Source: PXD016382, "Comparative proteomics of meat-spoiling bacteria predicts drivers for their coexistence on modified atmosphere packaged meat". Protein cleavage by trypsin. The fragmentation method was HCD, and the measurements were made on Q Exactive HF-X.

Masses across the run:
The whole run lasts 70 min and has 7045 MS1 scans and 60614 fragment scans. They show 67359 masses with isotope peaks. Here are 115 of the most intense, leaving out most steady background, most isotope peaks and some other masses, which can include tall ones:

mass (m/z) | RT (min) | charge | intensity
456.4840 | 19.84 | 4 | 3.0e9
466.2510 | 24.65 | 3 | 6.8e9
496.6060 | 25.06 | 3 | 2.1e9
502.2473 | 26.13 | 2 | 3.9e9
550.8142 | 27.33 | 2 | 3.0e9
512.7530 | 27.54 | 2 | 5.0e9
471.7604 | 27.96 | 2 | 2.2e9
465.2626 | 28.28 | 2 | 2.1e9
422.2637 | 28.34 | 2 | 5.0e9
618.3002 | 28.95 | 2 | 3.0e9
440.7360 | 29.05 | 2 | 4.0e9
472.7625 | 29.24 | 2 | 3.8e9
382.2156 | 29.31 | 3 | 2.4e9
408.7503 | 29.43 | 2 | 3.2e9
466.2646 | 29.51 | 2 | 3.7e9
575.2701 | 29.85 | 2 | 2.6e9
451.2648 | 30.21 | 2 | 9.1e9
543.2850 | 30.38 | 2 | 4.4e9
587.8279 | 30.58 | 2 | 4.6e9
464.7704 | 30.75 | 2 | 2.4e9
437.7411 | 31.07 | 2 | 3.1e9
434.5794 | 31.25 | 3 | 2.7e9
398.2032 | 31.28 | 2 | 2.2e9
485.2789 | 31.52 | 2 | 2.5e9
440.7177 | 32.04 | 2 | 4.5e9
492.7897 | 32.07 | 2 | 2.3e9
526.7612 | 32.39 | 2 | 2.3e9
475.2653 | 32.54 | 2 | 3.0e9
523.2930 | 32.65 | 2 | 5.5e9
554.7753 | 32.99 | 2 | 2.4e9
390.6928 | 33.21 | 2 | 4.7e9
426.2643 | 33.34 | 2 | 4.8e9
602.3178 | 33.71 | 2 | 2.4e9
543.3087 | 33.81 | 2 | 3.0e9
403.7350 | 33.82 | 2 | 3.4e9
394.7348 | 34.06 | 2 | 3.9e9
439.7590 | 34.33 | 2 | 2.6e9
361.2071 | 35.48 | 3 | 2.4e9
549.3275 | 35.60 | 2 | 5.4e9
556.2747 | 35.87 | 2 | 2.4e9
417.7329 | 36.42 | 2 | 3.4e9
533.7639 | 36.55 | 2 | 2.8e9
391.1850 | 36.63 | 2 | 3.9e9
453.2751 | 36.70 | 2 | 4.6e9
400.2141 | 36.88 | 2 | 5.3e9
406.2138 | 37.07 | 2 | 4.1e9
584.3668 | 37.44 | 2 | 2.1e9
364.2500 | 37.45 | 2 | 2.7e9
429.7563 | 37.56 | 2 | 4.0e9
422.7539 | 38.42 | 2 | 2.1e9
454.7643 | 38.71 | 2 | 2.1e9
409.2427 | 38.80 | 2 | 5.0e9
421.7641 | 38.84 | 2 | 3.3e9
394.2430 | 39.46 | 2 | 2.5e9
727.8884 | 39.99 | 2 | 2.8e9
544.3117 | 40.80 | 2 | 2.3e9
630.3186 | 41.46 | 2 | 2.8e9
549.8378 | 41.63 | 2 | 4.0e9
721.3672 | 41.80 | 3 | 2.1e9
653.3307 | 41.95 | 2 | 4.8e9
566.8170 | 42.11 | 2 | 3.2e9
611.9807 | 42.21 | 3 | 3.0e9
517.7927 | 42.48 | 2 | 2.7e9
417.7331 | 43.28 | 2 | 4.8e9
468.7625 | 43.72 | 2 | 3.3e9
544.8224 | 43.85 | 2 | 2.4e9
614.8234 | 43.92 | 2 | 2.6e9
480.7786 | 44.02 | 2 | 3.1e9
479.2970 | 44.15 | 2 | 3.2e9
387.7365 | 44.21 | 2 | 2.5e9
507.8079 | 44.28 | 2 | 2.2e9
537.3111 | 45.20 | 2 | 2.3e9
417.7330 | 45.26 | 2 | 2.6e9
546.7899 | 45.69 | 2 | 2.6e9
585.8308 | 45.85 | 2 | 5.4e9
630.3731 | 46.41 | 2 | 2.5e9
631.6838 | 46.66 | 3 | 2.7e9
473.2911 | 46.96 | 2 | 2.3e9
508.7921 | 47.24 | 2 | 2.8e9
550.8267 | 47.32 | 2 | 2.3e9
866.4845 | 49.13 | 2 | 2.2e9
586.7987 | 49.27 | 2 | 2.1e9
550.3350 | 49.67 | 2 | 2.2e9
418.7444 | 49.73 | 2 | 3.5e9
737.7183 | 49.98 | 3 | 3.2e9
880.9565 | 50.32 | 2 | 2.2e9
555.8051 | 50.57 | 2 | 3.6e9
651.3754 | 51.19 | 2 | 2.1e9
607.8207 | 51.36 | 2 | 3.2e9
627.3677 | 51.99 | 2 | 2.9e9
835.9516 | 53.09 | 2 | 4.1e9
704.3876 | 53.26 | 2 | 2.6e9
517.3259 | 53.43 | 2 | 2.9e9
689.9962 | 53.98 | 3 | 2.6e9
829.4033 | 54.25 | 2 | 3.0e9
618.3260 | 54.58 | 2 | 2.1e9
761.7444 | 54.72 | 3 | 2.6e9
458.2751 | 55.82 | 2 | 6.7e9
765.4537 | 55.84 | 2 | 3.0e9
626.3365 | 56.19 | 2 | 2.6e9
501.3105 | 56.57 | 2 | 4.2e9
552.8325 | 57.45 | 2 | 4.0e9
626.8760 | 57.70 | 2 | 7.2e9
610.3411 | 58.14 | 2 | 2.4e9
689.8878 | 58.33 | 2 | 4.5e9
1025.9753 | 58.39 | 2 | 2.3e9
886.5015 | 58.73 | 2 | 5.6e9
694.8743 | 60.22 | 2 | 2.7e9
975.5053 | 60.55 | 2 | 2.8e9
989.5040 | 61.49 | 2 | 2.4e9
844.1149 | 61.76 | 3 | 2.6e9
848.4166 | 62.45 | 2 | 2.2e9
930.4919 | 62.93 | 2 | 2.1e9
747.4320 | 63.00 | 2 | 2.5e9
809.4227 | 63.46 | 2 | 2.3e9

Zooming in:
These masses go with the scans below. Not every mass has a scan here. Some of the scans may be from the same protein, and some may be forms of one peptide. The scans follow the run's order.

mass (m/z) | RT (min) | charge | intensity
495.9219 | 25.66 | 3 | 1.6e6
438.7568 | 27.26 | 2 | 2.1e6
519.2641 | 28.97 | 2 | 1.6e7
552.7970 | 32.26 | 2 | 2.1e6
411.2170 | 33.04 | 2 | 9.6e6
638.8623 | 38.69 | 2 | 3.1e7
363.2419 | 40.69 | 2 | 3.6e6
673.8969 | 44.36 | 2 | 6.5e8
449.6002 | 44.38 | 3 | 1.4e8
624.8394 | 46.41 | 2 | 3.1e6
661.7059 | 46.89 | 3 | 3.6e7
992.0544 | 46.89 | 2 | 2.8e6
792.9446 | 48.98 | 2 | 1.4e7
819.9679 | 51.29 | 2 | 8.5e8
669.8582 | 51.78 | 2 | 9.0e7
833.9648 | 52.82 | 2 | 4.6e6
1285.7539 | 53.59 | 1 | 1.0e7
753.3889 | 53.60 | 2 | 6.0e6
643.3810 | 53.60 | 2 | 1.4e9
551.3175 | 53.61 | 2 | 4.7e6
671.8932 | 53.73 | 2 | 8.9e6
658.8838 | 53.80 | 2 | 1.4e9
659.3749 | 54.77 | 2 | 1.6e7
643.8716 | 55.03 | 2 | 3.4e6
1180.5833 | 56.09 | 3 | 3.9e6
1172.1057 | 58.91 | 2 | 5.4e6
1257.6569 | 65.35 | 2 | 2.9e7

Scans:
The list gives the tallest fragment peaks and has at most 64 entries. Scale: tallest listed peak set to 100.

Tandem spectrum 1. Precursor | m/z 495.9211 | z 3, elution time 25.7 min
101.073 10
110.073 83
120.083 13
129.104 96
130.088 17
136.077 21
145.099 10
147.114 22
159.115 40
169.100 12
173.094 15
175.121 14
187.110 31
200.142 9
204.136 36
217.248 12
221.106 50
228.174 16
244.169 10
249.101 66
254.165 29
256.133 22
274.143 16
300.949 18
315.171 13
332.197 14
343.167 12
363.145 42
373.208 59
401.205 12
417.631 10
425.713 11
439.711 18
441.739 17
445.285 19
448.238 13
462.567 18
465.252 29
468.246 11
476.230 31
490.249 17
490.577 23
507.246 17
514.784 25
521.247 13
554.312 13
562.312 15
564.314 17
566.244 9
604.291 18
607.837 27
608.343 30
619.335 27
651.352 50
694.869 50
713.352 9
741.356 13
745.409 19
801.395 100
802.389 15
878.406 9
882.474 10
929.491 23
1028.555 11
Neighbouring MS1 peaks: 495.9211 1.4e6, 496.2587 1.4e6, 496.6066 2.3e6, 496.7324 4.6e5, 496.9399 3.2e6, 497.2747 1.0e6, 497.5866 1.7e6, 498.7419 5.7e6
Proposed sequence: [-17.0265]-QHNIQHHYLQGK
Confidence in the match: 99%
Protein: Ornithine carbamoyltransferase (C122C_0379, A0ABM9V3G2)
Peaks accounted for:
* 101.073 = imm. Q
* 110.073 = imm. H
* 129.104 = y1-18
* 130.088 = y1-17
* 136.077 = imm. Y
* 147.114 = y1
* 187.110 = y2-17
* 204.136 = y2
* 221.106 = a2
* 249.101 = b2
* 315.171 = y3-17
* 332.197 = y3
* 363.145 = b3
* 373.208 = y6(2+)
* 439.711 = b7(2+)
* 441.739 = y7(2+)
* 445.285 = y4
* 448.238 = a4
* 476.230 = b4
* 490.249 = p-17(3+)
* 521.247 = b8(2+)
* 562.312 = y9(2+)
* 604.291 = b5
* 608.343 = y5
* 619.335 = y10(2+)
* 713.352 = a6
* 741.356 = b6
* 745.409 = y6
* 878.406 = b7
* 882.474 = y7
Likely co-fragmented peptide: VSSSVVKPNNEATR, 3+, precursor 496.60. Ions: y1 175.121, b3 274.143, y7 801.395, y8 929.491, y9 1028.555

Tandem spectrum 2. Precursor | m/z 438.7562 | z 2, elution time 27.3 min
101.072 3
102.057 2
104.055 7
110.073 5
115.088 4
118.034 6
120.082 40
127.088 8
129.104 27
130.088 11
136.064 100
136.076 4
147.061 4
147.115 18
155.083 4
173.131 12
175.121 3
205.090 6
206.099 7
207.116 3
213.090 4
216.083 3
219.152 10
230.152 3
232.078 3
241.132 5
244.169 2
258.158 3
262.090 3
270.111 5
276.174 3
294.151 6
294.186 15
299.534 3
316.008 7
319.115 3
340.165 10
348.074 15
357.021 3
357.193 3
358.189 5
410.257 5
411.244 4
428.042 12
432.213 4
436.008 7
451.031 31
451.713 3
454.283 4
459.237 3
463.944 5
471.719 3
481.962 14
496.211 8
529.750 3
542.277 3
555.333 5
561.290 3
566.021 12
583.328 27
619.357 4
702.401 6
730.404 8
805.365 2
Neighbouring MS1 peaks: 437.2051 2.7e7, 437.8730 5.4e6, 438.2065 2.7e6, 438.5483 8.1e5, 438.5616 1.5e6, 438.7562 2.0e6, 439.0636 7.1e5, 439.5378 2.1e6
Proposed sequence: TRPVEFK
Confidence in the match: 90%
Protein: ATP synthase subunit alpha (atpA, A0A9Q3SWR0)
Peaks accounted for:
* 102.057 = imm. E
* 120.082 = imm. F
* 129.104 = y1-18
* 130.088 = y1-17
* 147.115 = y1
* 241.132 = b2-17
* 258.158 = b2
* 276.174 = y2-18
* 294.186 = y2
* 454.283 = b4
* 555.333 = a5
* 583.328 = b5
* 619.357 = y5
* 702.401 = a6
* 730.404 = b6

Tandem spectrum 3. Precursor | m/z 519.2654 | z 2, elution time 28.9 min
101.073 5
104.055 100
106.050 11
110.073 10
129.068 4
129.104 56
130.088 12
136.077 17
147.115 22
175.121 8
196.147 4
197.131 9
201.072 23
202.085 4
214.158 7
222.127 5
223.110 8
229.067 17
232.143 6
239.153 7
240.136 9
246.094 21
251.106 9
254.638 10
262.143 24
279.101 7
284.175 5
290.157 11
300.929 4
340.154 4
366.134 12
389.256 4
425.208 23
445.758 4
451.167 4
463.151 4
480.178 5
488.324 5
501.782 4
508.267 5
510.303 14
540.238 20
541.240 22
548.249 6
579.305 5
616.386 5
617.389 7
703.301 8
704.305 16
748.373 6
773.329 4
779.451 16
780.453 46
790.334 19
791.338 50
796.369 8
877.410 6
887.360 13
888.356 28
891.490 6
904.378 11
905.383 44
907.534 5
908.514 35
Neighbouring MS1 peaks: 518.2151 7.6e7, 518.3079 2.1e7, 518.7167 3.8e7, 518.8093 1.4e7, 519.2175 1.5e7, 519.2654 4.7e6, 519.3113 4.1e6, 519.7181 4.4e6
Proposed sequence: QIDAYYHK
Confidence in the match: 90%
Protein: Shikimate dehydrogenase (NADP(+)) (aroE, A0A9Q3XTT0)
Peaks accounted for:
* 101.073 = a1
* 110.073 = imm. H
* 130.088 = y1-17
* 136.077 = imm. Y
* 147.115 = y1
* 214.158 = a2
* 284.175 = y2
* 340.154 = b3-17
* 796.369 = y6

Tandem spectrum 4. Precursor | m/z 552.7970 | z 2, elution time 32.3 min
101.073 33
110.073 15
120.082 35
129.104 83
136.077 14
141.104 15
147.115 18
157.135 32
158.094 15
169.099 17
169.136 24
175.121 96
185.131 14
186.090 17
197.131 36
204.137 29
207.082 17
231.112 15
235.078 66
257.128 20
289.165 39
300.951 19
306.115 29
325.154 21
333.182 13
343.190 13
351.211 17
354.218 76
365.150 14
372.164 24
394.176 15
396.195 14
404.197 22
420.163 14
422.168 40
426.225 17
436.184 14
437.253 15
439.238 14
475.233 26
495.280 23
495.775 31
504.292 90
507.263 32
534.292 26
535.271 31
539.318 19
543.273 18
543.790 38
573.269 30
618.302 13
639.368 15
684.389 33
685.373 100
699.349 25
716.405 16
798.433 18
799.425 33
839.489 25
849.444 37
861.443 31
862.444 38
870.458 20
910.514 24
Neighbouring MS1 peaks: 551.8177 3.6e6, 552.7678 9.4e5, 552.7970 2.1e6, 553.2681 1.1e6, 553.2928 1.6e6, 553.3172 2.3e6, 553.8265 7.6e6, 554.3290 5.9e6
Proposed sequence: QLM[+15.9949]AQAIEGK
Confidence in the match: 30%
Close rivals: none of these (70%)
Protein: Shikimate dehydrogenase (NADP(+)) (aroE, A0A9Q3XTT0), if the peptide is right
Peaks accounted for:
* 101.073 = a1
* 147.115 = y1
* 204.137 = y2
* 333.182 = y3
* 372.164 = b3-17
* 543.790 = p-18(2+)
* 716.405 = y7

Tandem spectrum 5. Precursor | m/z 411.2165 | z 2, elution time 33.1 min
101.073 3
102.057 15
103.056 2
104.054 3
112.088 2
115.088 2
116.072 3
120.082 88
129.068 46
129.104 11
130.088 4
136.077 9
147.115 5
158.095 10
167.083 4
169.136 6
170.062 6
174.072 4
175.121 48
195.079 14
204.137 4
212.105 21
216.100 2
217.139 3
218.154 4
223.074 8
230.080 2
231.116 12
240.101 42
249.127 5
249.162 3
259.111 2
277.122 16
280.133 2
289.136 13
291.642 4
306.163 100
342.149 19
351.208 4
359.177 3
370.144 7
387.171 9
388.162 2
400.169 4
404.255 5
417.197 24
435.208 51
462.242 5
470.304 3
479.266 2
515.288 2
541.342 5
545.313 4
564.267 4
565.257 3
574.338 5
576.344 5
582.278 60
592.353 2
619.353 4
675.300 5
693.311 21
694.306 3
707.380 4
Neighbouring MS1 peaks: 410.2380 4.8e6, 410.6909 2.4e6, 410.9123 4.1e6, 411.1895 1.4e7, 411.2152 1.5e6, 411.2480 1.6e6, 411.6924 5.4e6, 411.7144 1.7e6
Proposed sequence: NDIQFGK
Confidence in the match: 99%
Protein: Ornithine carbamoyltransferase (C122C_0379, A0ABM9V3G2)
Peaks accounted for:
* 101.073 = imm. Q
* 120.082 = imm. F
* 129.104 = y1-18
* 130.088 = y1-17
* 147.115 = y1
* 204.137 = y2
* 230.080 = b2
* 351.208 = y3
* 462.242 = y4-17
* 479.266 = y4
* 592.353 = y5
* 707.380 = y6
Likely co-fragmented peptide: KLLDAASQSVAK, 3+, precursor 410.91. Ions: y2 218.154, y4 404.255, b4 470.304, b5 541.342, y6 619.353

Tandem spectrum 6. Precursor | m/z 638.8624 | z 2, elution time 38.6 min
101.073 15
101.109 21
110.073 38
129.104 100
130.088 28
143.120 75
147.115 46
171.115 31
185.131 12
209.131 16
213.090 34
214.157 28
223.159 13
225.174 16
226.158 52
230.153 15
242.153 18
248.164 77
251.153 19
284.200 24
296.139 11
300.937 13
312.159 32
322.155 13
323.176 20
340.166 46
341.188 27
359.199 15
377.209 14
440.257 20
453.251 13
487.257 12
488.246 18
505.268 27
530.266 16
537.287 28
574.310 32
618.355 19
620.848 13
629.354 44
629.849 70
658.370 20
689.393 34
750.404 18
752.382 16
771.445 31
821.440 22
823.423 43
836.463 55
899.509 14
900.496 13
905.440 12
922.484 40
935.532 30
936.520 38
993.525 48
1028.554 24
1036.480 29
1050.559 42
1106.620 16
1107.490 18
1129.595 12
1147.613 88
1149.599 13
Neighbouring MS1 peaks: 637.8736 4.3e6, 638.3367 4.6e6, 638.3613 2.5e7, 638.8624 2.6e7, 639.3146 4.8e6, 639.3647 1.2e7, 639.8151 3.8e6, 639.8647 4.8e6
Proposed sequence: KPDVFAIQETK selected as M+1
Confidence in the match: 90%
Protein: Exodeoxyribonuclease III (xth, A0A9Q3SX32)
Peaks accounted for:
* 101.073 = imm. Q
* 101.109 = a1
* 129.104 = y1-18
* 130.088 = y1-17
* 147.115 = y1
* 185.131 = internal AI
* 209.131 = b2-17
* 213.090 = internal PD
* 214.157 = internal IQ-28
* 226.158 = b2
* 230.153 = y2-18
* 242.153 = internal IQ
* 248.164 = y2
* 312.159 = internal PDV
* 323.176 = b3-18
* 341.188 = b3
* 359.199 = y3-18
* 377.209 = y3
* 440.257 = b4
* 487.257 = y4-18
* 488.246 = y4-17
* 505.268 = y4
* 530.266 = internal PDVFA
* 574.310 = y10(2+)
* 618.355 = y5
* 629.354 = p-18(2+)
* 629.849 = p-17(2+)
* 658.370 = b6
* 689.393 = y6
* 771.445 = b7
* 836.463 = y7
* 899.509 = b8
* 935.532 = y8
* 1028.554 = b9
* 1050.559 = y9
* 1129.595 = b10
* 1147.613 = y10
Likely co-fragmented peptide: TTHLAAFMQQK, 2+, precursor 638.34. Ions: b3 340.166, b4 453.251, y6 752.382, y7 823.423

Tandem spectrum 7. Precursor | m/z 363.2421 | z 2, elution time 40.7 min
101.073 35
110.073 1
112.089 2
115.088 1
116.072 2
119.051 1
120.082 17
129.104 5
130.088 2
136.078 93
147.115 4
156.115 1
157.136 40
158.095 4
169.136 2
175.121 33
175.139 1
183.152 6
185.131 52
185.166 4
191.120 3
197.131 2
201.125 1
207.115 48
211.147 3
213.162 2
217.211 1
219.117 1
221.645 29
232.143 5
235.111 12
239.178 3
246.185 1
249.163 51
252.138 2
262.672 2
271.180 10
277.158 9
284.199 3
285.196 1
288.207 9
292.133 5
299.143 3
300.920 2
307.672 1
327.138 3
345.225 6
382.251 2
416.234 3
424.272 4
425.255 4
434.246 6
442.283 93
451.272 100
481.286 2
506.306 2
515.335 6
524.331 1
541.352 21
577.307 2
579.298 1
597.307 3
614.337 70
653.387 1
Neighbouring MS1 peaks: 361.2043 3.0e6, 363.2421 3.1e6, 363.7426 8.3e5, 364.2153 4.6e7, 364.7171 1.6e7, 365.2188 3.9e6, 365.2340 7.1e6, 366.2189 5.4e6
Proposed sequence: ALVPIGR
Confidence in the match: 98%
Protein: ATP synthase subunit alpha (atpA, A0A9Q3SWR0)
Peaks accounted for:
* 112.089 = imm. R-17
* 157.136 = a2
* 158.095 = y1-17
* 175.121 = y1
* 185.131 = b2
* 221.645 = y4(2+)
* 232.143 = y2
* 271.180 = y5(2+)
* 284.199 = b3
* 345.225 = y3
* 424.272 = y4-18
* 425.255 = y4-17
* 442.283 = y4
* 524.331 = y5-17
* 541.352 = y5

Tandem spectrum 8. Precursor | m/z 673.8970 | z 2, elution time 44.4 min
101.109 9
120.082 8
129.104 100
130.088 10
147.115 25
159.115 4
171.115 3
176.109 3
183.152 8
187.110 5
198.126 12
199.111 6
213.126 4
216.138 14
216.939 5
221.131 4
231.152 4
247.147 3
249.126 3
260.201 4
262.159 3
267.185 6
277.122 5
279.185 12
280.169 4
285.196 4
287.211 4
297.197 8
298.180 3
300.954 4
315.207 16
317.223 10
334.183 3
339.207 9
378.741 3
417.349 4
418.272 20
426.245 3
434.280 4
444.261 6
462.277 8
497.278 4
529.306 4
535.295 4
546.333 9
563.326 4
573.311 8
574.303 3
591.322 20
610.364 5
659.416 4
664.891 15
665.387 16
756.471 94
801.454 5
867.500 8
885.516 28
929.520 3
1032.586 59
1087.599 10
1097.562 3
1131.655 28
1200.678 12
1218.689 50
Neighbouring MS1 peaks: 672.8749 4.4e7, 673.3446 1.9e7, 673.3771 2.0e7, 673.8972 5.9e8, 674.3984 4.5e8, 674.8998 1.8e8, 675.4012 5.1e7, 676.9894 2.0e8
Proposed sequence: KSVFEPLQTGIK
Confidence in the match: 99%
Protein: ATP synthase subunit alpha (atpA, A0A9Q3SWR0)
Peaks accounted for:
* 101.109 = a1
* 120.082 = imm. F
* 129.104 = y1-18
* 130.088 = y1-17
* 147.115 = y1
* 159.115 = internal SV-28
* 171.115 = internal GI
* 187.110 = internal SV
* 198.126 = b2-18
* 199.111 = b2-17
* 216.138 = b2
* 247.147 = internal VF
* 249.126 = internal FE-28
* 260.201 = y2
* 277.122 = internal FE
* 287.211 = a3
* 297.197 = b3-18
* 298.180 = b3-17
* 315.207 = b3
* 317.223 = y3
* 334.183 = internal SVF
* 339.207 = internal PLQ
* 378.741 = y7(2+)
* 418.272 = y4
* 434.280 = a4
* 462.277 = b4
* 497.278 = internal PLQTG
* 529.306 = y5-17
* 535.295 = b10-18(2+)
* 546.333 = y5
* 563.326 = a5
* 573.311 = b5-18
* 591.322 = b5
* 610.364 = internal PLQTGI
* 659.416 = y6
* 664.891 = p-18(2+)
* 665.387 = p-17(2+)
* 756.471 = y7
* 801.454 = b7
* 867.500 = y8-18
* 885.516 = y8
* 929.520 = b8
* 1032.586 = y9
* 1087.599 = b10
* 1131.655 = y10
* 1200.678 = b11
* 1218.689 = y11

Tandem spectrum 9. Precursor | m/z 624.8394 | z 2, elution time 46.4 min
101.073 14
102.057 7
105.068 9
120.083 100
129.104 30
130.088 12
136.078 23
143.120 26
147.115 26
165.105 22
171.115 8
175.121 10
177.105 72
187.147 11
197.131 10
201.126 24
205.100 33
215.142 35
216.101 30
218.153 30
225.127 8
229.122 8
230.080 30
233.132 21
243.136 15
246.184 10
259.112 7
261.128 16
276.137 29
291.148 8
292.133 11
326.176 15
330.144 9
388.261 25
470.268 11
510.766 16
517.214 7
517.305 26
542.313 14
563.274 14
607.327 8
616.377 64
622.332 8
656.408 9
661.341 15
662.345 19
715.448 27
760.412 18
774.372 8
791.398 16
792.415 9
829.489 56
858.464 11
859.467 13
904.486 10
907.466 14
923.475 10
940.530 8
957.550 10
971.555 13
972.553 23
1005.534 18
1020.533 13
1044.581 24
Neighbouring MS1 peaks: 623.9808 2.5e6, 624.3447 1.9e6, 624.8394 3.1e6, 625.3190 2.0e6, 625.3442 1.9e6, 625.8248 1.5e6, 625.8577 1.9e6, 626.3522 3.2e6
Proposed sequence: GFSQNVVEGLAK
Confidence in the match: 99%
Protein: Ornithine carbamoyltransferase (C122C_0379, A0ABM9V3G2)
Peaks accounted for:
* 101.073 = imm. Q
* 102.057 = imm. E
* 120.083 = imm. F
* 129.104 = y1-18
* 130.088 = y1-17
* 143.120 = internal GL-28
* 147.115 = y1
* 171.115 = internal GL
* 177.105 = a2
* 201.126 = y2-17
* 205.100 = b2
* 216.101 = internal SQ
* 218.153 = y2
* 229.122 = internal VE
* 292.133 = b3
* 330.144 = internal SQN
* 388.261 = y4
* 470.268 = y9-18(2+)
* 517.214 = b5-17
* 517.305 = y5
* 616.377 = y6
* 715.448 = y7
* 829.489 = y8
* 940.530 = y9-17
* 957.550 = y9
* 1044.581 = y10

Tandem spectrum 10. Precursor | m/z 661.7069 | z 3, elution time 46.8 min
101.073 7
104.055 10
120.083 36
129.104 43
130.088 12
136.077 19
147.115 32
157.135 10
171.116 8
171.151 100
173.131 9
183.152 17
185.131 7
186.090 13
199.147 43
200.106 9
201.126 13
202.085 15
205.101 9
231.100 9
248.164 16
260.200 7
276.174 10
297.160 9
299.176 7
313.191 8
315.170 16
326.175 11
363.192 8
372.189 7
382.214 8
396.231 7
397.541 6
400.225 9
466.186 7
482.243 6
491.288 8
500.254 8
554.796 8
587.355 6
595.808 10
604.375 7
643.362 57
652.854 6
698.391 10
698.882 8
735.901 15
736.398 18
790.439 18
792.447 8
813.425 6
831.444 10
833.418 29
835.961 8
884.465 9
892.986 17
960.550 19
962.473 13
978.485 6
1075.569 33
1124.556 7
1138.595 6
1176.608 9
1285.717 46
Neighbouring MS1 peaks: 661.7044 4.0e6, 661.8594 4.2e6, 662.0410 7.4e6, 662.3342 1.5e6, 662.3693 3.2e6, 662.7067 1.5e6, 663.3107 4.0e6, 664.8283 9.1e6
Proposed sequence: VVNSLGQPIDGLGEIKTDK
Confidence in the match: 99%
Protein: ATP synthase subunit alpha (atpA, A0A9Q3SWR0)
Peaks accounted for:
* 101.073 = imm. Q
* 129.104 = y1-18
* 130.088 = y1-17
* 147.115 = y1
* 171.116 = internal LG
* 171.151 = a2
* 173.131 = internal SL-28
* 186.090 = internal GQ
* 199.147 = b2
* 201.126 = internal SL
* 202.085 = internal NS
* 297.160 = internal NSL-18
* 299.176 = internal LGQ
* 313.191 = b3
* 315.170 = internal NSL
* 326.175 = internal PID
* 363.192 = y3
* 382.214 = b4-18
* 396.231 = internal LGQP
* 400.225 = b4
* 491.288 = y4
* 604.375 = y5
* 643.362 = y12(2+)
* 698.391 = b7
* 698.882 = y13-17(2+)
* 735.901 = y14(2+)
* 736.398 = y14(2+) M+1
* 790.439 = y7
* 792.447 = y15(2+)
* 835.961 = y16(2+)
* 884.465 = y17-17(2+)
* 892.986 = y17(2+)
* 960.550 = y9
* 1075.569 = y10
* 1285.717 = y12

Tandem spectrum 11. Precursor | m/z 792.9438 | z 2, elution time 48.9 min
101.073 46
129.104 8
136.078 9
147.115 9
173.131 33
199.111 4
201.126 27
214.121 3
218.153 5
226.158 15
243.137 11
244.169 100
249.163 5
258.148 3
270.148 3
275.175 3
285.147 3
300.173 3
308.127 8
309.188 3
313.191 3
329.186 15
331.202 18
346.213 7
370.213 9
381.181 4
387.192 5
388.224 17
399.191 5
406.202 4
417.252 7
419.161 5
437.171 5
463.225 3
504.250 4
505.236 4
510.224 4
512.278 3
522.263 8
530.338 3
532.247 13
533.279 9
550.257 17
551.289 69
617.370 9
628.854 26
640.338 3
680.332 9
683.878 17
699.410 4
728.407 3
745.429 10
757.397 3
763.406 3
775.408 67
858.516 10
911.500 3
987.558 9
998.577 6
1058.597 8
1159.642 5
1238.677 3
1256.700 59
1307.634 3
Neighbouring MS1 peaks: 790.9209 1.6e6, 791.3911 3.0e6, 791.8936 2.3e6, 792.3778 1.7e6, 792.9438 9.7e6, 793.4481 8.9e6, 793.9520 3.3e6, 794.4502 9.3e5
Proposed sequence: SLQPTAEIQSLAAQK
Confidence in the match: 99%
Protein: Ornithine carbamoyltransferase (C122C_0379, A0ABM9V3G2)
Peaks accounted for:
* 101.073 = imm. Q
* 129.104 = y1-18
* 147.115 = y1
* 173.131 = a2
* 201.126 = b2
* 258.148 = y2-17
* 270.148 = internal PTA
* 275.175 = y2
* 329.186 = b3
* 346.213 = y3
* 399.191 = internal PTAE
* 417.252 = y4
* 512.278 = internal PTAEI
* 530.338 = y5
* 617.370 = y6
* 628.854 = y12(2+)
* 640.338 = internal PTAEIQ
* 683.878 = y13-18(2+)
* 728.407 = y7-17
* 745.429 = y7
* 858.516 = y8
* 987.558 = y9
* 1058.597 = y10
* 1159.642 = y11
* 1256.700 = y12

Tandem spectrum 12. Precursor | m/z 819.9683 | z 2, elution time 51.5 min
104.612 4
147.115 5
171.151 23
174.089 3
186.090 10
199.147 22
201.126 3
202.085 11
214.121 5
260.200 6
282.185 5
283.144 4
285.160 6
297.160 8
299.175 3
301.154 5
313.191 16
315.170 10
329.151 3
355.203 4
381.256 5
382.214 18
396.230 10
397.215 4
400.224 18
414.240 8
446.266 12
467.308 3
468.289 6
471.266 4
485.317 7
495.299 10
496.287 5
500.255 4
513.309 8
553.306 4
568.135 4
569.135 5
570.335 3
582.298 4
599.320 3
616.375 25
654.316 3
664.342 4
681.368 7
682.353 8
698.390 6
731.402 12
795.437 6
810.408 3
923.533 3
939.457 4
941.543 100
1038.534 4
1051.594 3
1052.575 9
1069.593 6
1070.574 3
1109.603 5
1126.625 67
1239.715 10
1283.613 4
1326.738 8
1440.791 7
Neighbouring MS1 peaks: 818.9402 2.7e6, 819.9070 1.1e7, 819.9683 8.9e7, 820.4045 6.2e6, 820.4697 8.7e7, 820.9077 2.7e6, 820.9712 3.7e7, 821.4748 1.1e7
Against scan 10, the neutral mass is about 344.18 Da lighter. Recurring here: that scan's b2, b3, b4, b7 and y1. Moved by the same mass: that scan's y5 to 260.200 (y2 here), y7 to 446.266 (y4 here), y9 to 616.375 (y6 here), y10 to 731.402 (y7 here), y12 to 941.543 (y9 here).
Proposed sequence: VVNSLGQPIDGLGEIK
Confidence in the match: 99%
Protein: ATP synthase subunit alpha (atpA, A0A9Q3SWR0)
Peaks accounted for:
* 147.115 = y1
* 171.151 = a2
* 174.089 = internal NS-28
* 186.090 = internal GQ
* 199.147 = b2
* 201.126 = internal SL
* 202.085 = internal NS
* 214.121 = internal VN
* 260.200 = y2
* 283.144 = internal GQP
* 297.160 = internal NSL-18
* 299.175 = internal LGQ
* 301.154 = internal VNS
* 313.191 = b3
* 315.170 = internal NSL
* 382.214 = b4-18
* 396.230 = internal LGQP
* 400.224 = b4
* 414.240 = internal VNSL
* 446.266 = y4
* 485.317 = a5
* 495.299 = b5-18
* 496.287 = b5-17
* 513.309 = b5
* 553.306 = b6-17
* 570.335 = b6
* 616.375 = y6
* 681.368 = b7-17
* 698.390 = b7
* 731.402 = y7
* 923.533 = y9-18
* 941.543 = y9
* 1051.594 = y10-18
* 1052.575 = y10-17
* 1069.593 = y10
* 1109.603 = y11-17
* 1126.625 = y11
* 1239.715 = y12
* 1326.738 = y13
* 1440.791 = y14

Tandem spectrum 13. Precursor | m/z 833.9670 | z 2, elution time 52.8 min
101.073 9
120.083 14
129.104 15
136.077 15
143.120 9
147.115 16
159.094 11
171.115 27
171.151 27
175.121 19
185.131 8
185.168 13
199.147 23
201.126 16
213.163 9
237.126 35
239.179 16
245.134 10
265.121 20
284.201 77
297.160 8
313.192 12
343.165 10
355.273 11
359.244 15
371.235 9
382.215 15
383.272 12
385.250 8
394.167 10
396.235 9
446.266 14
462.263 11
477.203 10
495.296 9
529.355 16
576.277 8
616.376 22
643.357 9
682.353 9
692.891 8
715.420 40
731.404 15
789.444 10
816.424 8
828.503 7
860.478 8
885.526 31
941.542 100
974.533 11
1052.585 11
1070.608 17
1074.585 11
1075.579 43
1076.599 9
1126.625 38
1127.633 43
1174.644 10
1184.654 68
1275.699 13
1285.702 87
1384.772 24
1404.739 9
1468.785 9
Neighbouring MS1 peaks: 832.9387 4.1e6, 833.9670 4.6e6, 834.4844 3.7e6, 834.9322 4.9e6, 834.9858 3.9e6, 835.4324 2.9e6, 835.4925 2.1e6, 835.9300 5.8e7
Proposed sequence: VVNS[+27.9949]LGQPIDGLGEIK
Confidence in the match: 45%
Close rivals: none of these (55%)
Protein: ATP synthase subunit alpha (atpA, A0A9Q3SWR0), if the peptide is right
Peaks accounted for:
* 101.073 = imm. Q
* 129.104 = y1-18
* 147.115 = y1
* 171.151 = a2
* 199.147 = b2
* 313.192 = b3
* 343.165 = internal NS[+27.9949]L
* 371.235 = y3-18
* 446.266 = y4
* 616.376 = y6
* 731.404 = y7
* 941.542 = y9
* 1052.585 = y10-17
* 1126.625 = y11
* 1127.633 = y11 M+1
* 1468.785 = y14

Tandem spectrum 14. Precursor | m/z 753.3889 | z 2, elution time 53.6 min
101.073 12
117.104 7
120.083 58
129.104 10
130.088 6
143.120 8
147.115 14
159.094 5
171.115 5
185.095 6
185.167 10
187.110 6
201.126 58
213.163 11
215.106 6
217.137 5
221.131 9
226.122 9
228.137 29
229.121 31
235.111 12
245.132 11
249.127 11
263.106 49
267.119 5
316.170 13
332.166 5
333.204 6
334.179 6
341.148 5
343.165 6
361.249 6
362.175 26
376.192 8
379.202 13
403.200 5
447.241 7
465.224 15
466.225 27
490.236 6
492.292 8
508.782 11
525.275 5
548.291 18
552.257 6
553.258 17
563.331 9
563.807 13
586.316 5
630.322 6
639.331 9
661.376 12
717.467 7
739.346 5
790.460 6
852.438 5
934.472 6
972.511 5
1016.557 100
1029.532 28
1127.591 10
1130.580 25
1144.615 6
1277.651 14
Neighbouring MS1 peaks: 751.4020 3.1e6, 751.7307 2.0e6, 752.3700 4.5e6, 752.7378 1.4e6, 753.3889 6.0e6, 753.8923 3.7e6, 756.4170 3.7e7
Proposed sequence: FDVQPENLAMTIK
Confidence in the match: 90%
Protein: Shikimate dehydrogenase (NADP(+)) (aroE, A0A9Q3XTT0)
Peaks accounted for:
* 101.073 = imm. Q
* 120.083 = imm. F
* 129.104 = y1-18
* 130.088 = y1-17
* 147.115 = y1
* 235.111 = a2
* 263.106 = b2
* 316.170 = internal LAM
* 334.179 = a3
* 341.148 = internal PEN
* 343.165 = internal DVQ
* 361.249 = y3
* 362.175 = b3
* 490.236 = b4
* 492.292 = y4
* 508.782 = y9(2+)
* 525.275 = internal PENLA
* 563.331 = y5
* 563.807 = y10-18(2+)
* 790.460 = y7
* 1016.557 = y9
* 1127.591 = y10-17
* 1144.615 = y10

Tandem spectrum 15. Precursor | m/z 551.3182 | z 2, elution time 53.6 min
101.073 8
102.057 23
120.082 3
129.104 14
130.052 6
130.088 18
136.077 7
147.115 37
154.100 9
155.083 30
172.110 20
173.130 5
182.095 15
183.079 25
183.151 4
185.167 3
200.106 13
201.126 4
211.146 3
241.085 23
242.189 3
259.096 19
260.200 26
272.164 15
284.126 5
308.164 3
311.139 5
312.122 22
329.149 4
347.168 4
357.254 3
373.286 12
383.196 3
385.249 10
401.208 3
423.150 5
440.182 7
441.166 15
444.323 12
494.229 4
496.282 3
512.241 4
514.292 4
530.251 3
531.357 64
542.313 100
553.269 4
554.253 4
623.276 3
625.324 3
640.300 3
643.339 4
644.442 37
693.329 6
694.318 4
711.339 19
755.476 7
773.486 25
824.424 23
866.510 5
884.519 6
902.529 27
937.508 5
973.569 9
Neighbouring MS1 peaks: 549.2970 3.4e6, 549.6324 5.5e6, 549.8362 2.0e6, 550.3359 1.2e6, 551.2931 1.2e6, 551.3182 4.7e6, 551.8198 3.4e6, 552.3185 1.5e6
Proposed sequence: QAEEISALIK
Confidence in the match: 99%
Protein: ATP synthase subunit alpha (atpA, A0A9Q3SWR0)
Peaks accounted for:
* 101.073 = a1
* 102.057 = imm. E
* 129.104 = y1-18
* 130.088 = y1-17
* 147.115 = y1
* 172.110 = a2
* 173.130 = internal IS-28
* 182.095 = b2-18
* 183.079 = b2-17
* 200.106 = b2
* 201.126 = internal IS
* 241.085 = internal EE-18
* 242.189 = y2-18
* 259.096 = internal EE
* 260.200 = y2
* 272.164 = internal ISA
* 311.139 = b3-18
* 312.122 = b3-17
* 329.149 = b3
* 373.286 = y3
* 385.249 = internal ISAL
* 401.208 = internal EISA
* 440.182 = b4-18
* 441.166 = b4-17
* 444.323 = y4
* 531.357 = y5
* 542.313 = p-18(2+)
* 553.269 = b5-18
* 554.253 = b5-17
* 640.300 = b6-18
* 644.442 = y6
* 711.339 = b7-18
* 755.476 = y7-18
* 773.486 = y7
* 824.424 = b8-18
* 884.519 = y8-18
* 902.529 = y8
* 937.508 = b9-18
* 973.569 = y9

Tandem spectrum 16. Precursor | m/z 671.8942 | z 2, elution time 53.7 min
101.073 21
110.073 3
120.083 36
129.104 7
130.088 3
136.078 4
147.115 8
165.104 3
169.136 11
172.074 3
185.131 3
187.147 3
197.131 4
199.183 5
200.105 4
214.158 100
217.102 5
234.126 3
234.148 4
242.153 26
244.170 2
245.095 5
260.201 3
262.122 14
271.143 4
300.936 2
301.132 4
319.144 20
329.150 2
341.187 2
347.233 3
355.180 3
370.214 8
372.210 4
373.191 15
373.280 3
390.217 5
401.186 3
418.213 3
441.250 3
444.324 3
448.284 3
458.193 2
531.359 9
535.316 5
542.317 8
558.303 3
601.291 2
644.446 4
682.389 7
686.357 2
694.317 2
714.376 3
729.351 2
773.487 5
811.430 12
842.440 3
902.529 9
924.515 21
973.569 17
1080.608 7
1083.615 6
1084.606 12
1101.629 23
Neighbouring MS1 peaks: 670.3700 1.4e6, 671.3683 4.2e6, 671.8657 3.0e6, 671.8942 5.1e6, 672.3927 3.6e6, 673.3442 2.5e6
Against scan 15, the neutral mass is about 241.15 Da heavier. Shared peaks include that scan's y1, y2, y4, y5, y6, y7, y8 and y9. Shifted by that mass: that scan's b2 to 441.250 (b4 here).
Proposed sequence: [+57.0215]-AIQAEEISALIK
Confidence in the match: 65%
Close rivals: none of these (35%)
Protein: ATP synthase subunit alpha (atpA, A0A9Q3SWR0), if the peptide is right
Peaks accounted for:
* 101.073 = a1
* 129.104 = y1-18
* 130.088 = y1-17
* 147.115 = y1
* 185.131 = internal AL
* 200.105 = internal QA
* 214.158 = a2
* 242.153 = b2
* 260.201 = y2
* 329.150 = internal QAE
* 370.214 = b3
* 441.250 = b4
* 444.324 = y4
* 458.193 = internal QAEE
* 531.359 = y5
* 542.317 = y10-18(2+)
* 644.446 = y6
* 773.487 = y7
* 902.529 = y8
* 973.569 = y9
* 1083.615 = y10-18
* 1084.606 = y10-17
* 1101.629 = y10

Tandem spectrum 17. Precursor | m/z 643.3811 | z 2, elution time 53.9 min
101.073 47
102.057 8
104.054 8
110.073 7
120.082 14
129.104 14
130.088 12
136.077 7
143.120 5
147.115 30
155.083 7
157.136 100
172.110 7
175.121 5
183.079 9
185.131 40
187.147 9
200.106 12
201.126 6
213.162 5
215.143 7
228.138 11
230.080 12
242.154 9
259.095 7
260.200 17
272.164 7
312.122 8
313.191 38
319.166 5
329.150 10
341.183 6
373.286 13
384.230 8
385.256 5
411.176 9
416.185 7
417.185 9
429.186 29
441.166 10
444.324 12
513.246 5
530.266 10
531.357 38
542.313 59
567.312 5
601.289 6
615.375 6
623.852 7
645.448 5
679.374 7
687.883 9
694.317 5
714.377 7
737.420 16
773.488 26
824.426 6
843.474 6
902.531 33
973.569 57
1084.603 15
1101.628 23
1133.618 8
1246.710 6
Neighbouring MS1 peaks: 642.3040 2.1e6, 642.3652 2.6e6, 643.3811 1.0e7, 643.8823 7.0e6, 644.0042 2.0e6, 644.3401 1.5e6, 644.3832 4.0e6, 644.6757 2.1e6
Compared with scan 15, this peptide measures about 184.13 Da heavier. The two peak together, so the shorter may have broken off the longer in the ion source. Recurring here: scan 15's y1, y2, y3, y4, y5, y7, y8 and y9. Moved by the same mass: that scan's b2 to 384.230 (b4 here).
Proposed sequence: AIQAEEISALIK
Confidence in the match: 99%
Protein: ATP synthase subunit alpha (atpA, A0A9Q3SWR0)
Peaks accounted for:
* 101.073 = imm. Q
* 102.057 = imm. E
* 129.104 = y1-18
* 130.088 = y1-17
* 147.115 = y1
* 157.136 = a2
* 172.110 = internal QA-28
* 185.131 = b2
* 200.106 = internal QA
* 201.126 = internal IS
* 242.154 = internal IQ
* 259.095 = internal EE
* 260.200 = y2
* 272.164 = internal ISA
* 313.191 = b3
* 329.150 = internal QAE
* 373.286 = y3
* 384.230 = b4
* 444.324 = y4
* 531.357 = y5
* 542.313 = y10-18(2+)
* 773.488 = y7
* 824.426 = b8-18
* 902.531 = y8
* 973.569 = y9
* 1084.603 = y10-17
* 1101.628 = y10

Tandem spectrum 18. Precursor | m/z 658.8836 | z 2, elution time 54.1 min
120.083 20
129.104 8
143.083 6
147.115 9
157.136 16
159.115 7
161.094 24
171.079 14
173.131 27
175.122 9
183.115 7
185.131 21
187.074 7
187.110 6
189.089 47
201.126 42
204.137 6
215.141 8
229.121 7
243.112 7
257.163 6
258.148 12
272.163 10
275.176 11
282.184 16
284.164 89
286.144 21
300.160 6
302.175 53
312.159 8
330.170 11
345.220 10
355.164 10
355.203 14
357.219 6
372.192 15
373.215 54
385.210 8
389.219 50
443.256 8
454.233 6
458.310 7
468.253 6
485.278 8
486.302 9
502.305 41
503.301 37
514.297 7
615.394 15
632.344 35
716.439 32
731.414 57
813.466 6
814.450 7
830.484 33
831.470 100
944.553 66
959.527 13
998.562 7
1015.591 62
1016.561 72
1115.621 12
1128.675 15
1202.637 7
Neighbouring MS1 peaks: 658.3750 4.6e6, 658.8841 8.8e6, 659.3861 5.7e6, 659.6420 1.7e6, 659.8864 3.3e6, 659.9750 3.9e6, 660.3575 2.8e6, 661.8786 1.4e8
Proposed sequence: TSLAIDTILNQK
Confidence in the match: 80%
Close rivals: TSIAIDTIINQK (20%)
I/L variants: identical fragment masses.
Protein: ATP synthase subunit alpha (atpA, A0A9Q3SWR0)
Peaks accounted for under the best match:
* 129.104 = y1-18
* 147.115 = y1
* 157.136 = internal LA-28
* 161.094 = a2
* 171.079 = b2-18
* 185.131 = internal LA
* 189.089 = b2
* 215.141 = internal TI
* 229.121 = internal ID
* 243.112 = internal NQ
* 257.163 = y2-18
* 258.148 = y2-17
* 272.163 = internal SLA
* 275.176 = y2
* 284.164 = b3-18
* 300.160 = internal AID
* 302.175 = b3
* 312.159 = internal IDT-18
* 330.170 = internal IDT
* 345.220 = a4
* 355.203 = b4-18
* 372.192 = y3-17
* 373.215 = b4
* 389.219 = y3
* 443.256 = internal IDTI
* 485.278 = y4-17
* 486.302 = b5
* 502.305 = y4
* 615.394 = y5
* 716.439 = y6
* 831.470 = y7
* 944.553 = y8
* 998.562 = y9-17
* 1015.591 = y9
* 1128.675 = y10
Likely co-fragmented peptide: LSVGEVVEGTVAR, 2+, precursor 658.37. Ions: y1 175.122, b2 201.126, b4 357.219, y5 503.301, y6 632.344, y7 731.414, y8 830.484, y9 959.527, y11 1115.621

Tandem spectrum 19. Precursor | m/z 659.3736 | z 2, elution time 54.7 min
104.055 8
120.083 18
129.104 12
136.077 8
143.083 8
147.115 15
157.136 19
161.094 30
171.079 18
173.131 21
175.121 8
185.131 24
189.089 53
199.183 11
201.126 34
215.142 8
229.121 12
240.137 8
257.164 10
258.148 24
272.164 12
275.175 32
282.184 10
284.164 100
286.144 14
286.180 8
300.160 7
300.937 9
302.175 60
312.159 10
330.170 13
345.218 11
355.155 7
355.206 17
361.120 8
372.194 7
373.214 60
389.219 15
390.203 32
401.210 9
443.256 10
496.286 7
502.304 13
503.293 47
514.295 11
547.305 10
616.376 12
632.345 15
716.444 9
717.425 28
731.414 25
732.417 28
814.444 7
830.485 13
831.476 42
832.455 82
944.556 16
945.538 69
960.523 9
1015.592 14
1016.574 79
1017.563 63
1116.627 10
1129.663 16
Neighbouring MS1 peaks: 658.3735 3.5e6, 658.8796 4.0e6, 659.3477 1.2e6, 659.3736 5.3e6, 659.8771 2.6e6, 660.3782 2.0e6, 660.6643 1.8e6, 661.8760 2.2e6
Proposed sequence: TSLAIDTILN[+0.9840]QK
Confidence in the match: 65%
Close rivals: TSIAIDTIIN[+0.9840]QK (30%)
I/L variants: identical fragment masses.
Protein: ATP synthase subunit alpha (atpA, A0A9Q3SWR0)
Peaks accounted for under the best match:
* 129.104 = y1-18
* 147.115 = y1
* 157.136 = internal LA-28
* 161.094 = a2
* 171.079 = b2-18
* 173.131 = internal SL-28
* 185.131 = internal LA
* 189.089 = b2
* 201.126 = internal SL
* 215.142 = internal TI
* 229.121 = internal ID
* 257.164 = y2-18
* 258.148 = y2-17
* 272.164 = internal SLA
* 275.175 = y2
* 284.164 = b3-18
* 300.160 = internal AID
* 302.175 = b3
* 312.159 = internal IDT-18
* 330.170 = internal IDT
* 345.218 = a4
* 355.206 = b4-18
* 372.194 = y3-18
* 373.214 = b4
* 390.203 = y3
* 401.210 = internal AIDT
* 443.256 = internal IDTI
* 503.293 = y4
* 616.376 = y5
* 717.425 = y6
* 814.444 = y7-18
* 832.455 = y7
* 945.538 = y8
* 1016.574 = y9
* 1129.663 = y10

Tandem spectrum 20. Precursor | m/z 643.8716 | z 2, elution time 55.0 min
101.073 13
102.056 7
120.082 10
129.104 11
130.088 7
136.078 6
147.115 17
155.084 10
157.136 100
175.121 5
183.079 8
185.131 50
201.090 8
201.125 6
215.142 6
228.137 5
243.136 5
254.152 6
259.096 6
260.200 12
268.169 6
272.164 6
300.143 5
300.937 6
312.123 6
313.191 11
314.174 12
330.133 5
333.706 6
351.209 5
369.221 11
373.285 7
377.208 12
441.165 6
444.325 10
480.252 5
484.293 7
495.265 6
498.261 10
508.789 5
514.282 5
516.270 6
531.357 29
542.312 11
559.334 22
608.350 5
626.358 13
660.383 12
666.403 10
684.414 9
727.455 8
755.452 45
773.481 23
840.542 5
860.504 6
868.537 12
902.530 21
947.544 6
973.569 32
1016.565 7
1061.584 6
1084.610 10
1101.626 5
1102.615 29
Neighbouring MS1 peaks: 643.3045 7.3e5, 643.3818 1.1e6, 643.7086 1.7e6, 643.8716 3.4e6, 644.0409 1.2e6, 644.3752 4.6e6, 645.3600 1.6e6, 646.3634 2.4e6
Compared with scan 17, this peptide measures about 0.98 Da heavier. Shared peaks include that scan's y1, y2, y3, y4, y5, y7, y8 and y9. Moved by the same mass: scan 17's b3 to 314.174, y10 to 1102.615.
Proposed sequence: AIQ[+0.9840]AEEISALIK
Confidence in the match: 98%
Protein: ATP synthase subunit alpha (atpA, A0A9Q3SWR0)
Peaks accounted for:
* 102.056 = imm. E
* 129.104 = y1-18
* 130.088 = y1-17
* 147.115 = y1
* 157.136 = a2
* 185.131 = b2
* 201.090 = internal Q[+0.9840]A
* 201.125 = internal IS
* 215.142 = internal IQ[+0.9840]-28
* 243.136 = internal IQ[+0.9840]
* 254.152 = internal ISA-18
* 259.096 = internal EE
* 260.200 = y2
* 272.164 = internal ISA
* 312.123 = internal Q[+0.9840]AE-18
* 314.174 = b3
* 330.133 = internal Q[+0.9840]AE
* 373.285 = y3
* 444.325 = y4
* 531.357 = y5
* 608.350 = y11(2+)
* 773.481 = y7
* 902.530 = y8
* 973.569 = y9
* 1084.610 = y10-18
* 1102.615 = y10

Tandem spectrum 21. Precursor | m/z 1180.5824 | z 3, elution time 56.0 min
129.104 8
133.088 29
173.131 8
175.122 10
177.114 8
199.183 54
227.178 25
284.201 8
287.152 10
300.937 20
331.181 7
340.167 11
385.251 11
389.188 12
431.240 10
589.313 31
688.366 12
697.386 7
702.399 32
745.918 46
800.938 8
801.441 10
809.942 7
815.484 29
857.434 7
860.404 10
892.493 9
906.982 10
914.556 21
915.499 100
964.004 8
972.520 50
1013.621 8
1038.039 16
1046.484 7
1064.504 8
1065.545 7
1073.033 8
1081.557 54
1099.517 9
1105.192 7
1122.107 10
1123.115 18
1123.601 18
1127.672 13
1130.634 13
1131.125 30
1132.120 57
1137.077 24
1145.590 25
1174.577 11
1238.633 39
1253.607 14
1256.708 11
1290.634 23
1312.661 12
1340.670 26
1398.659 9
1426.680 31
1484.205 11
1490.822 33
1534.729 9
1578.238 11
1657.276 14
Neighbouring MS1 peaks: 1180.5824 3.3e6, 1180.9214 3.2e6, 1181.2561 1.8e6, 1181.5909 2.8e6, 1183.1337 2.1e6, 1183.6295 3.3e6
Proposed sequence: LIGTSTDGDGFWQSMNPNQPHENVVILGTGGAAR
Confidence in the match: 99%
Protein: Shikimate dehydrogenase (NADP(+)) (aroE, A0A9Q3XTT0)
Peaks accounted for:
* 175.122 = y1
* 199.183 = a2
* 227.178 = b2
* 284.201 = b3
* 340.167 = internal PNQ
* 385.251 = b4
* 431.240 = y5
* 589.313 = y7
* 688.366 = b7
* 697.386 = y14(2+)
* 702.399 = y8
* 745.918 = y15(2+)
* 800.938 = y16-18(2+)
* 801.441 = y16-17(2+)
* 809.942 = y16(2+)
* 815.484 = y9
* 860.404 = b9
* 906.982 = y18-17(2+)
* 914.556 = y10
* 915.499 = y18(2+)
* 964.004 = y19-17(2+)
* 972.520 = y19(2+)
* 1013.621 = y11
* 1038.039 = y20(2+)
* 1046.484 = b11-18
* 1064.504 = b11
* 1073.033 = y21-17(2+)
* 1081.557 = y21(2+)
* 1105.192 = y32(3+)
* 1127.672 = y12
* 1137.077 = y22-17(2+)
* 1145.590 = y22(2+)
* 1174.577 = p-18(3+)
* 1238.633 = y23(2+)
* 1256.708 = y13
* 1340.670 = y25(2+)
* 1426.680 = y27(2+)
* 1484.205 = y28(2+)
* 1490.822 = y15
* 1534.729 = y29(2+)
* 1578.238 = y30(2+)
* 1657.276 = y32(2+)

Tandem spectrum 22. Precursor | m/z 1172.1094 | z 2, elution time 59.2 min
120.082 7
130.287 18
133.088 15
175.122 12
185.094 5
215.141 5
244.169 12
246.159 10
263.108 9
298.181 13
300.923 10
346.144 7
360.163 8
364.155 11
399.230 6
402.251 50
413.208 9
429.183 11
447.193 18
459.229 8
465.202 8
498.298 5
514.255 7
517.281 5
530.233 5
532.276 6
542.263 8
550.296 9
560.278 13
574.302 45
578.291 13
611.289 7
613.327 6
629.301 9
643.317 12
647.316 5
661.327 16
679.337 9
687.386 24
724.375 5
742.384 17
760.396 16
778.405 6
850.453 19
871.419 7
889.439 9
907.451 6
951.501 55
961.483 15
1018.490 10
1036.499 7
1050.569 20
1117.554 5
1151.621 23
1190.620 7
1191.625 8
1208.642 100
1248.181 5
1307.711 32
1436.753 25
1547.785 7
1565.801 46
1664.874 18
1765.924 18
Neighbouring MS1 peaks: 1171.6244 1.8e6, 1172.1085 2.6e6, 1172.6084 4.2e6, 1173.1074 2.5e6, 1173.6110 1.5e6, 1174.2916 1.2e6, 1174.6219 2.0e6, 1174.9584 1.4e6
Proposed sequence: FDTTLTVEEVGTVTYLGDGVAR
Confidence in the match: 50%
Close rivals: FDTTLTVEEVGTVTYIGDGVAR (50%)
I/L variants: identical fragment masses.
Protein: ATP synthase subunit alpha (atpA, A0A9Q3SWR0)
Peaks accounted for under the best match:
* 120.082 = imm. F
* 175.122 = y1
* 215.141 = internal TL
* 246.159 = y2
* 263.108 = b2
* 346.144 = b3-18
* 364.155 = b3
* 402.251 = y4
* 447.193 = b4-18
* 465.202 = b4
* 517.281 = y5
* 550.296 = a5
* 560.278 = b5-18
* 574.302 = y6
* 578.291 = b5
* 661.327 = b6-18
* 679.337 = b6
* 687.386 = y7
* 760.396 = b7-18
* 778.405 = b7
* 850.453 = y8
* 889.439 = b8-18
* 907.451 = b8
* 951.501 = y9
* 1018.490 = b9-18
* 1036.499 = b9
* 1050.569 = y10
* 1117.554 = b10-18
* 1151.621 = y11
* 1190.620 = y12-18
* 1191.625 = y12-17
* 1208.642 = y12
* 1307.711 = y13
* 1436.753 = y14
* 1547.785 = y15-18
* 1565.801 = y15
* 1664.874 = y16
* 1765.924 = y17

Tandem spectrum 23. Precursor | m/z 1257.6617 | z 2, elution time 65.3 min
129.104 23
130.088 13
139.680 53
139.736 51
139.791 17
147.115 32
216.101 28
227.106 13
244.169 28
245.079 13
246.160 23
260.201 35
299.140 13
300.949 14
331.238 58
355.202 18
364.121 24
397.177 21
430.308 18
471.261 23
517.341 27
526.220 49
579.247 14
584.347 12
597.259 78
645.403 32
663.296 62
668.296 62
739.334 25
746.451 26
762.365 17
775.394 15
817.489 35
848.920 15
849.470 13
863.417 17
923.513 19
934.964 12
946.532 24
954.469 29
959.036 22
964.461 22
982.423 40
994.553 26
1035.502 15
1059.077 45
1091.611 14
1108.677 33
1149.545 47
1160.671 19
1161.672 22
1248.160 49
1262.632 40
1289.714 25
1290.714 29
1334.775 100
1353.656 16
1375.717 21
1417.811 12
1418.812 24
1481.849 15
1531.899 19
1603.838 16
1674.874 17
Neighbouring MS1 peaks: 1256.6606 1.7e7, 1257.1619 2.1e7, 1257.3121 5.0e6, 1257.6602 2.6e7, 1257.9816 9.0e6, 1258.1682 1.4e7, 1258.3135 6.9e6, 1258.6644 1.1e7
Proposed sequence: ALTNALQQADLLINATTVGMNDAR
Confidence in the match: 90%
Protein: Shikimate dehydrogenase (NADP(+)) (aroE, A0A9Q3XTT0)
Peaks accounted for:
* 246.160 = y2
* 471.261 = b5
* 584.347 = b6
* 663.296 = y6
* 762.365 = y7
* 863.417 = y8
* 964.461 = y9
* 1035.502 = y10
* 1149.545 = y11
* 1262.632 = y12
* 1375.717 = y13
* 1603.838 = y15
* 1674.874 = y16

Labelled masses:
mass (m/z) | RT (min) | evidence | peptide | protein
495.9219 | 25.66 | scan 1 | [-17.0265]-QHNIQHHYLQGK | Ornithine carbamoyltransferase (A0ABM9V3G2)
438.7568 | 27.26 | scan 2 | TRPVEFK | atpA
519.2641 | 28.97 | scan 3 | QIDAYYHK | aroE
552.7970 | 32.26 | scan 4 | QLM[+15.9949]AQAIEGK (only a guess) | aroE, if the peptide is right
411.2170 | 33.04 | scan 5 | NDIQFGK | Ornithine carbamoyltransferase (A0ABM9V3G2)
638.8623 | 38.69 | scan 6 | KPDVFAIQETK selected as M+1 | xth
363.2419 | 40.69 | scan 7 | ALVPIGR | atpA
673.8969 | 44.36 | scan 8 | KSVFEPLQTGIK | atpA
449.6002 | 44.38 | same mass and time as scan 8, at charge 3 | KSVFEPLQTGIK | atpA
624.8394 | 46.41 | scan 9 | GFSQNVVEGLAK | Ornithine carbamoyltransferase (A0ABM9V3G2)
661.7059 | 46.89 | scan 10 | VVNSLGQPIDGLGEIKTDK | atpA
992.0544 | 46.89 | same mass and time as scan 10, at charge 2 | VVNSLGQPIDGLGEIKTDK | atpA
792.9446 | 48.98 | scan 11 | SLQPTAEIQSLAAQK | Ornithine carbamoyltransferase (A0ABM9V3G2)
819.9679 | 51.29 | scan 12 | VVNSLGQPIDGLGEIK | atpA
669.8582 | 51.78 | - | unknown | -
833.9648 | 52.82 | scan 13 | VVNS[+27.9949]LGQPIDGLGEIK (only a guess) | atpA, if the peptide is right
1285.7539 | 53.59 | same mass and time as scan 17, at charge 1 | AIQAEEISALIK | atpA
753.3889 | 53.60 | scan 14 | FDVQPENLAMTIK | aroE
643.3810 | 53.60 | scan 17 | AIQAEEISALIK | atpA
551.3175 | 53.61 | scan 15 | QAEEISALIK | atpA
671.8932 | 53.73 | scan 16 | [+57.0215]-AIQAEEISALIK (uncertain) | atpA, if the peptide is right
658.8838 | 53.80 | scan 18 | TSLAIDTILNQK (I or L uncertain) | atpA
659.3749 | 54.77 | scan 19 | TSLAIDTILN[+0.9840]QK (I or L uncertain) | atpA
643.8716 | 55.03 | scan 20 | AIQ[+0.9840]AEEISALIK | atpA
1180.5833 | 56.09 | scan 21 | LIGTSTDGDGFWQSMNPNQPHENVVILGTGGAAR | aroE
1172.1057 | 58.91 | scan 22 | FDTTLTVEEVGTVTYLGDGVAR (I or L uncertain) | atpA
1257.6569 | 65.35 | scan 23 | ALTNALQQADLLINATTVGMNDAR | aroE

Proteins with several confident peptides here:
- Scans 1, 5, 9 and 11: 4 peptides of Ornithine carbamoyltransferase (C122C_0379, A0ABM9V3G2). These scans cover residues 36-47, 81-87, 109-120 and 190-204 of its 337 residues.
- Scans 2, 7, 8, 10, 12, 15, 17, 18, 19, 20 and 22: 9 peptides of ATP synthase subunit alpha (atpA, A0A9Q3SWR0). These scans cover residues 2-13, 19-40, 107-132, 140-151, 155-161 and 176-187 of its 504 residues. Scans 13 and 16 may belong here too.
- Scans 3, 14, 21 and 23: 4 peptides of Shikimate dehydrogenase (NADP(+)) (aroE, A0A9Q3XTT0). These scans cover residues 28-48, 95-128 and 177-200 of its 275 residues. Scan 4 may belong here too.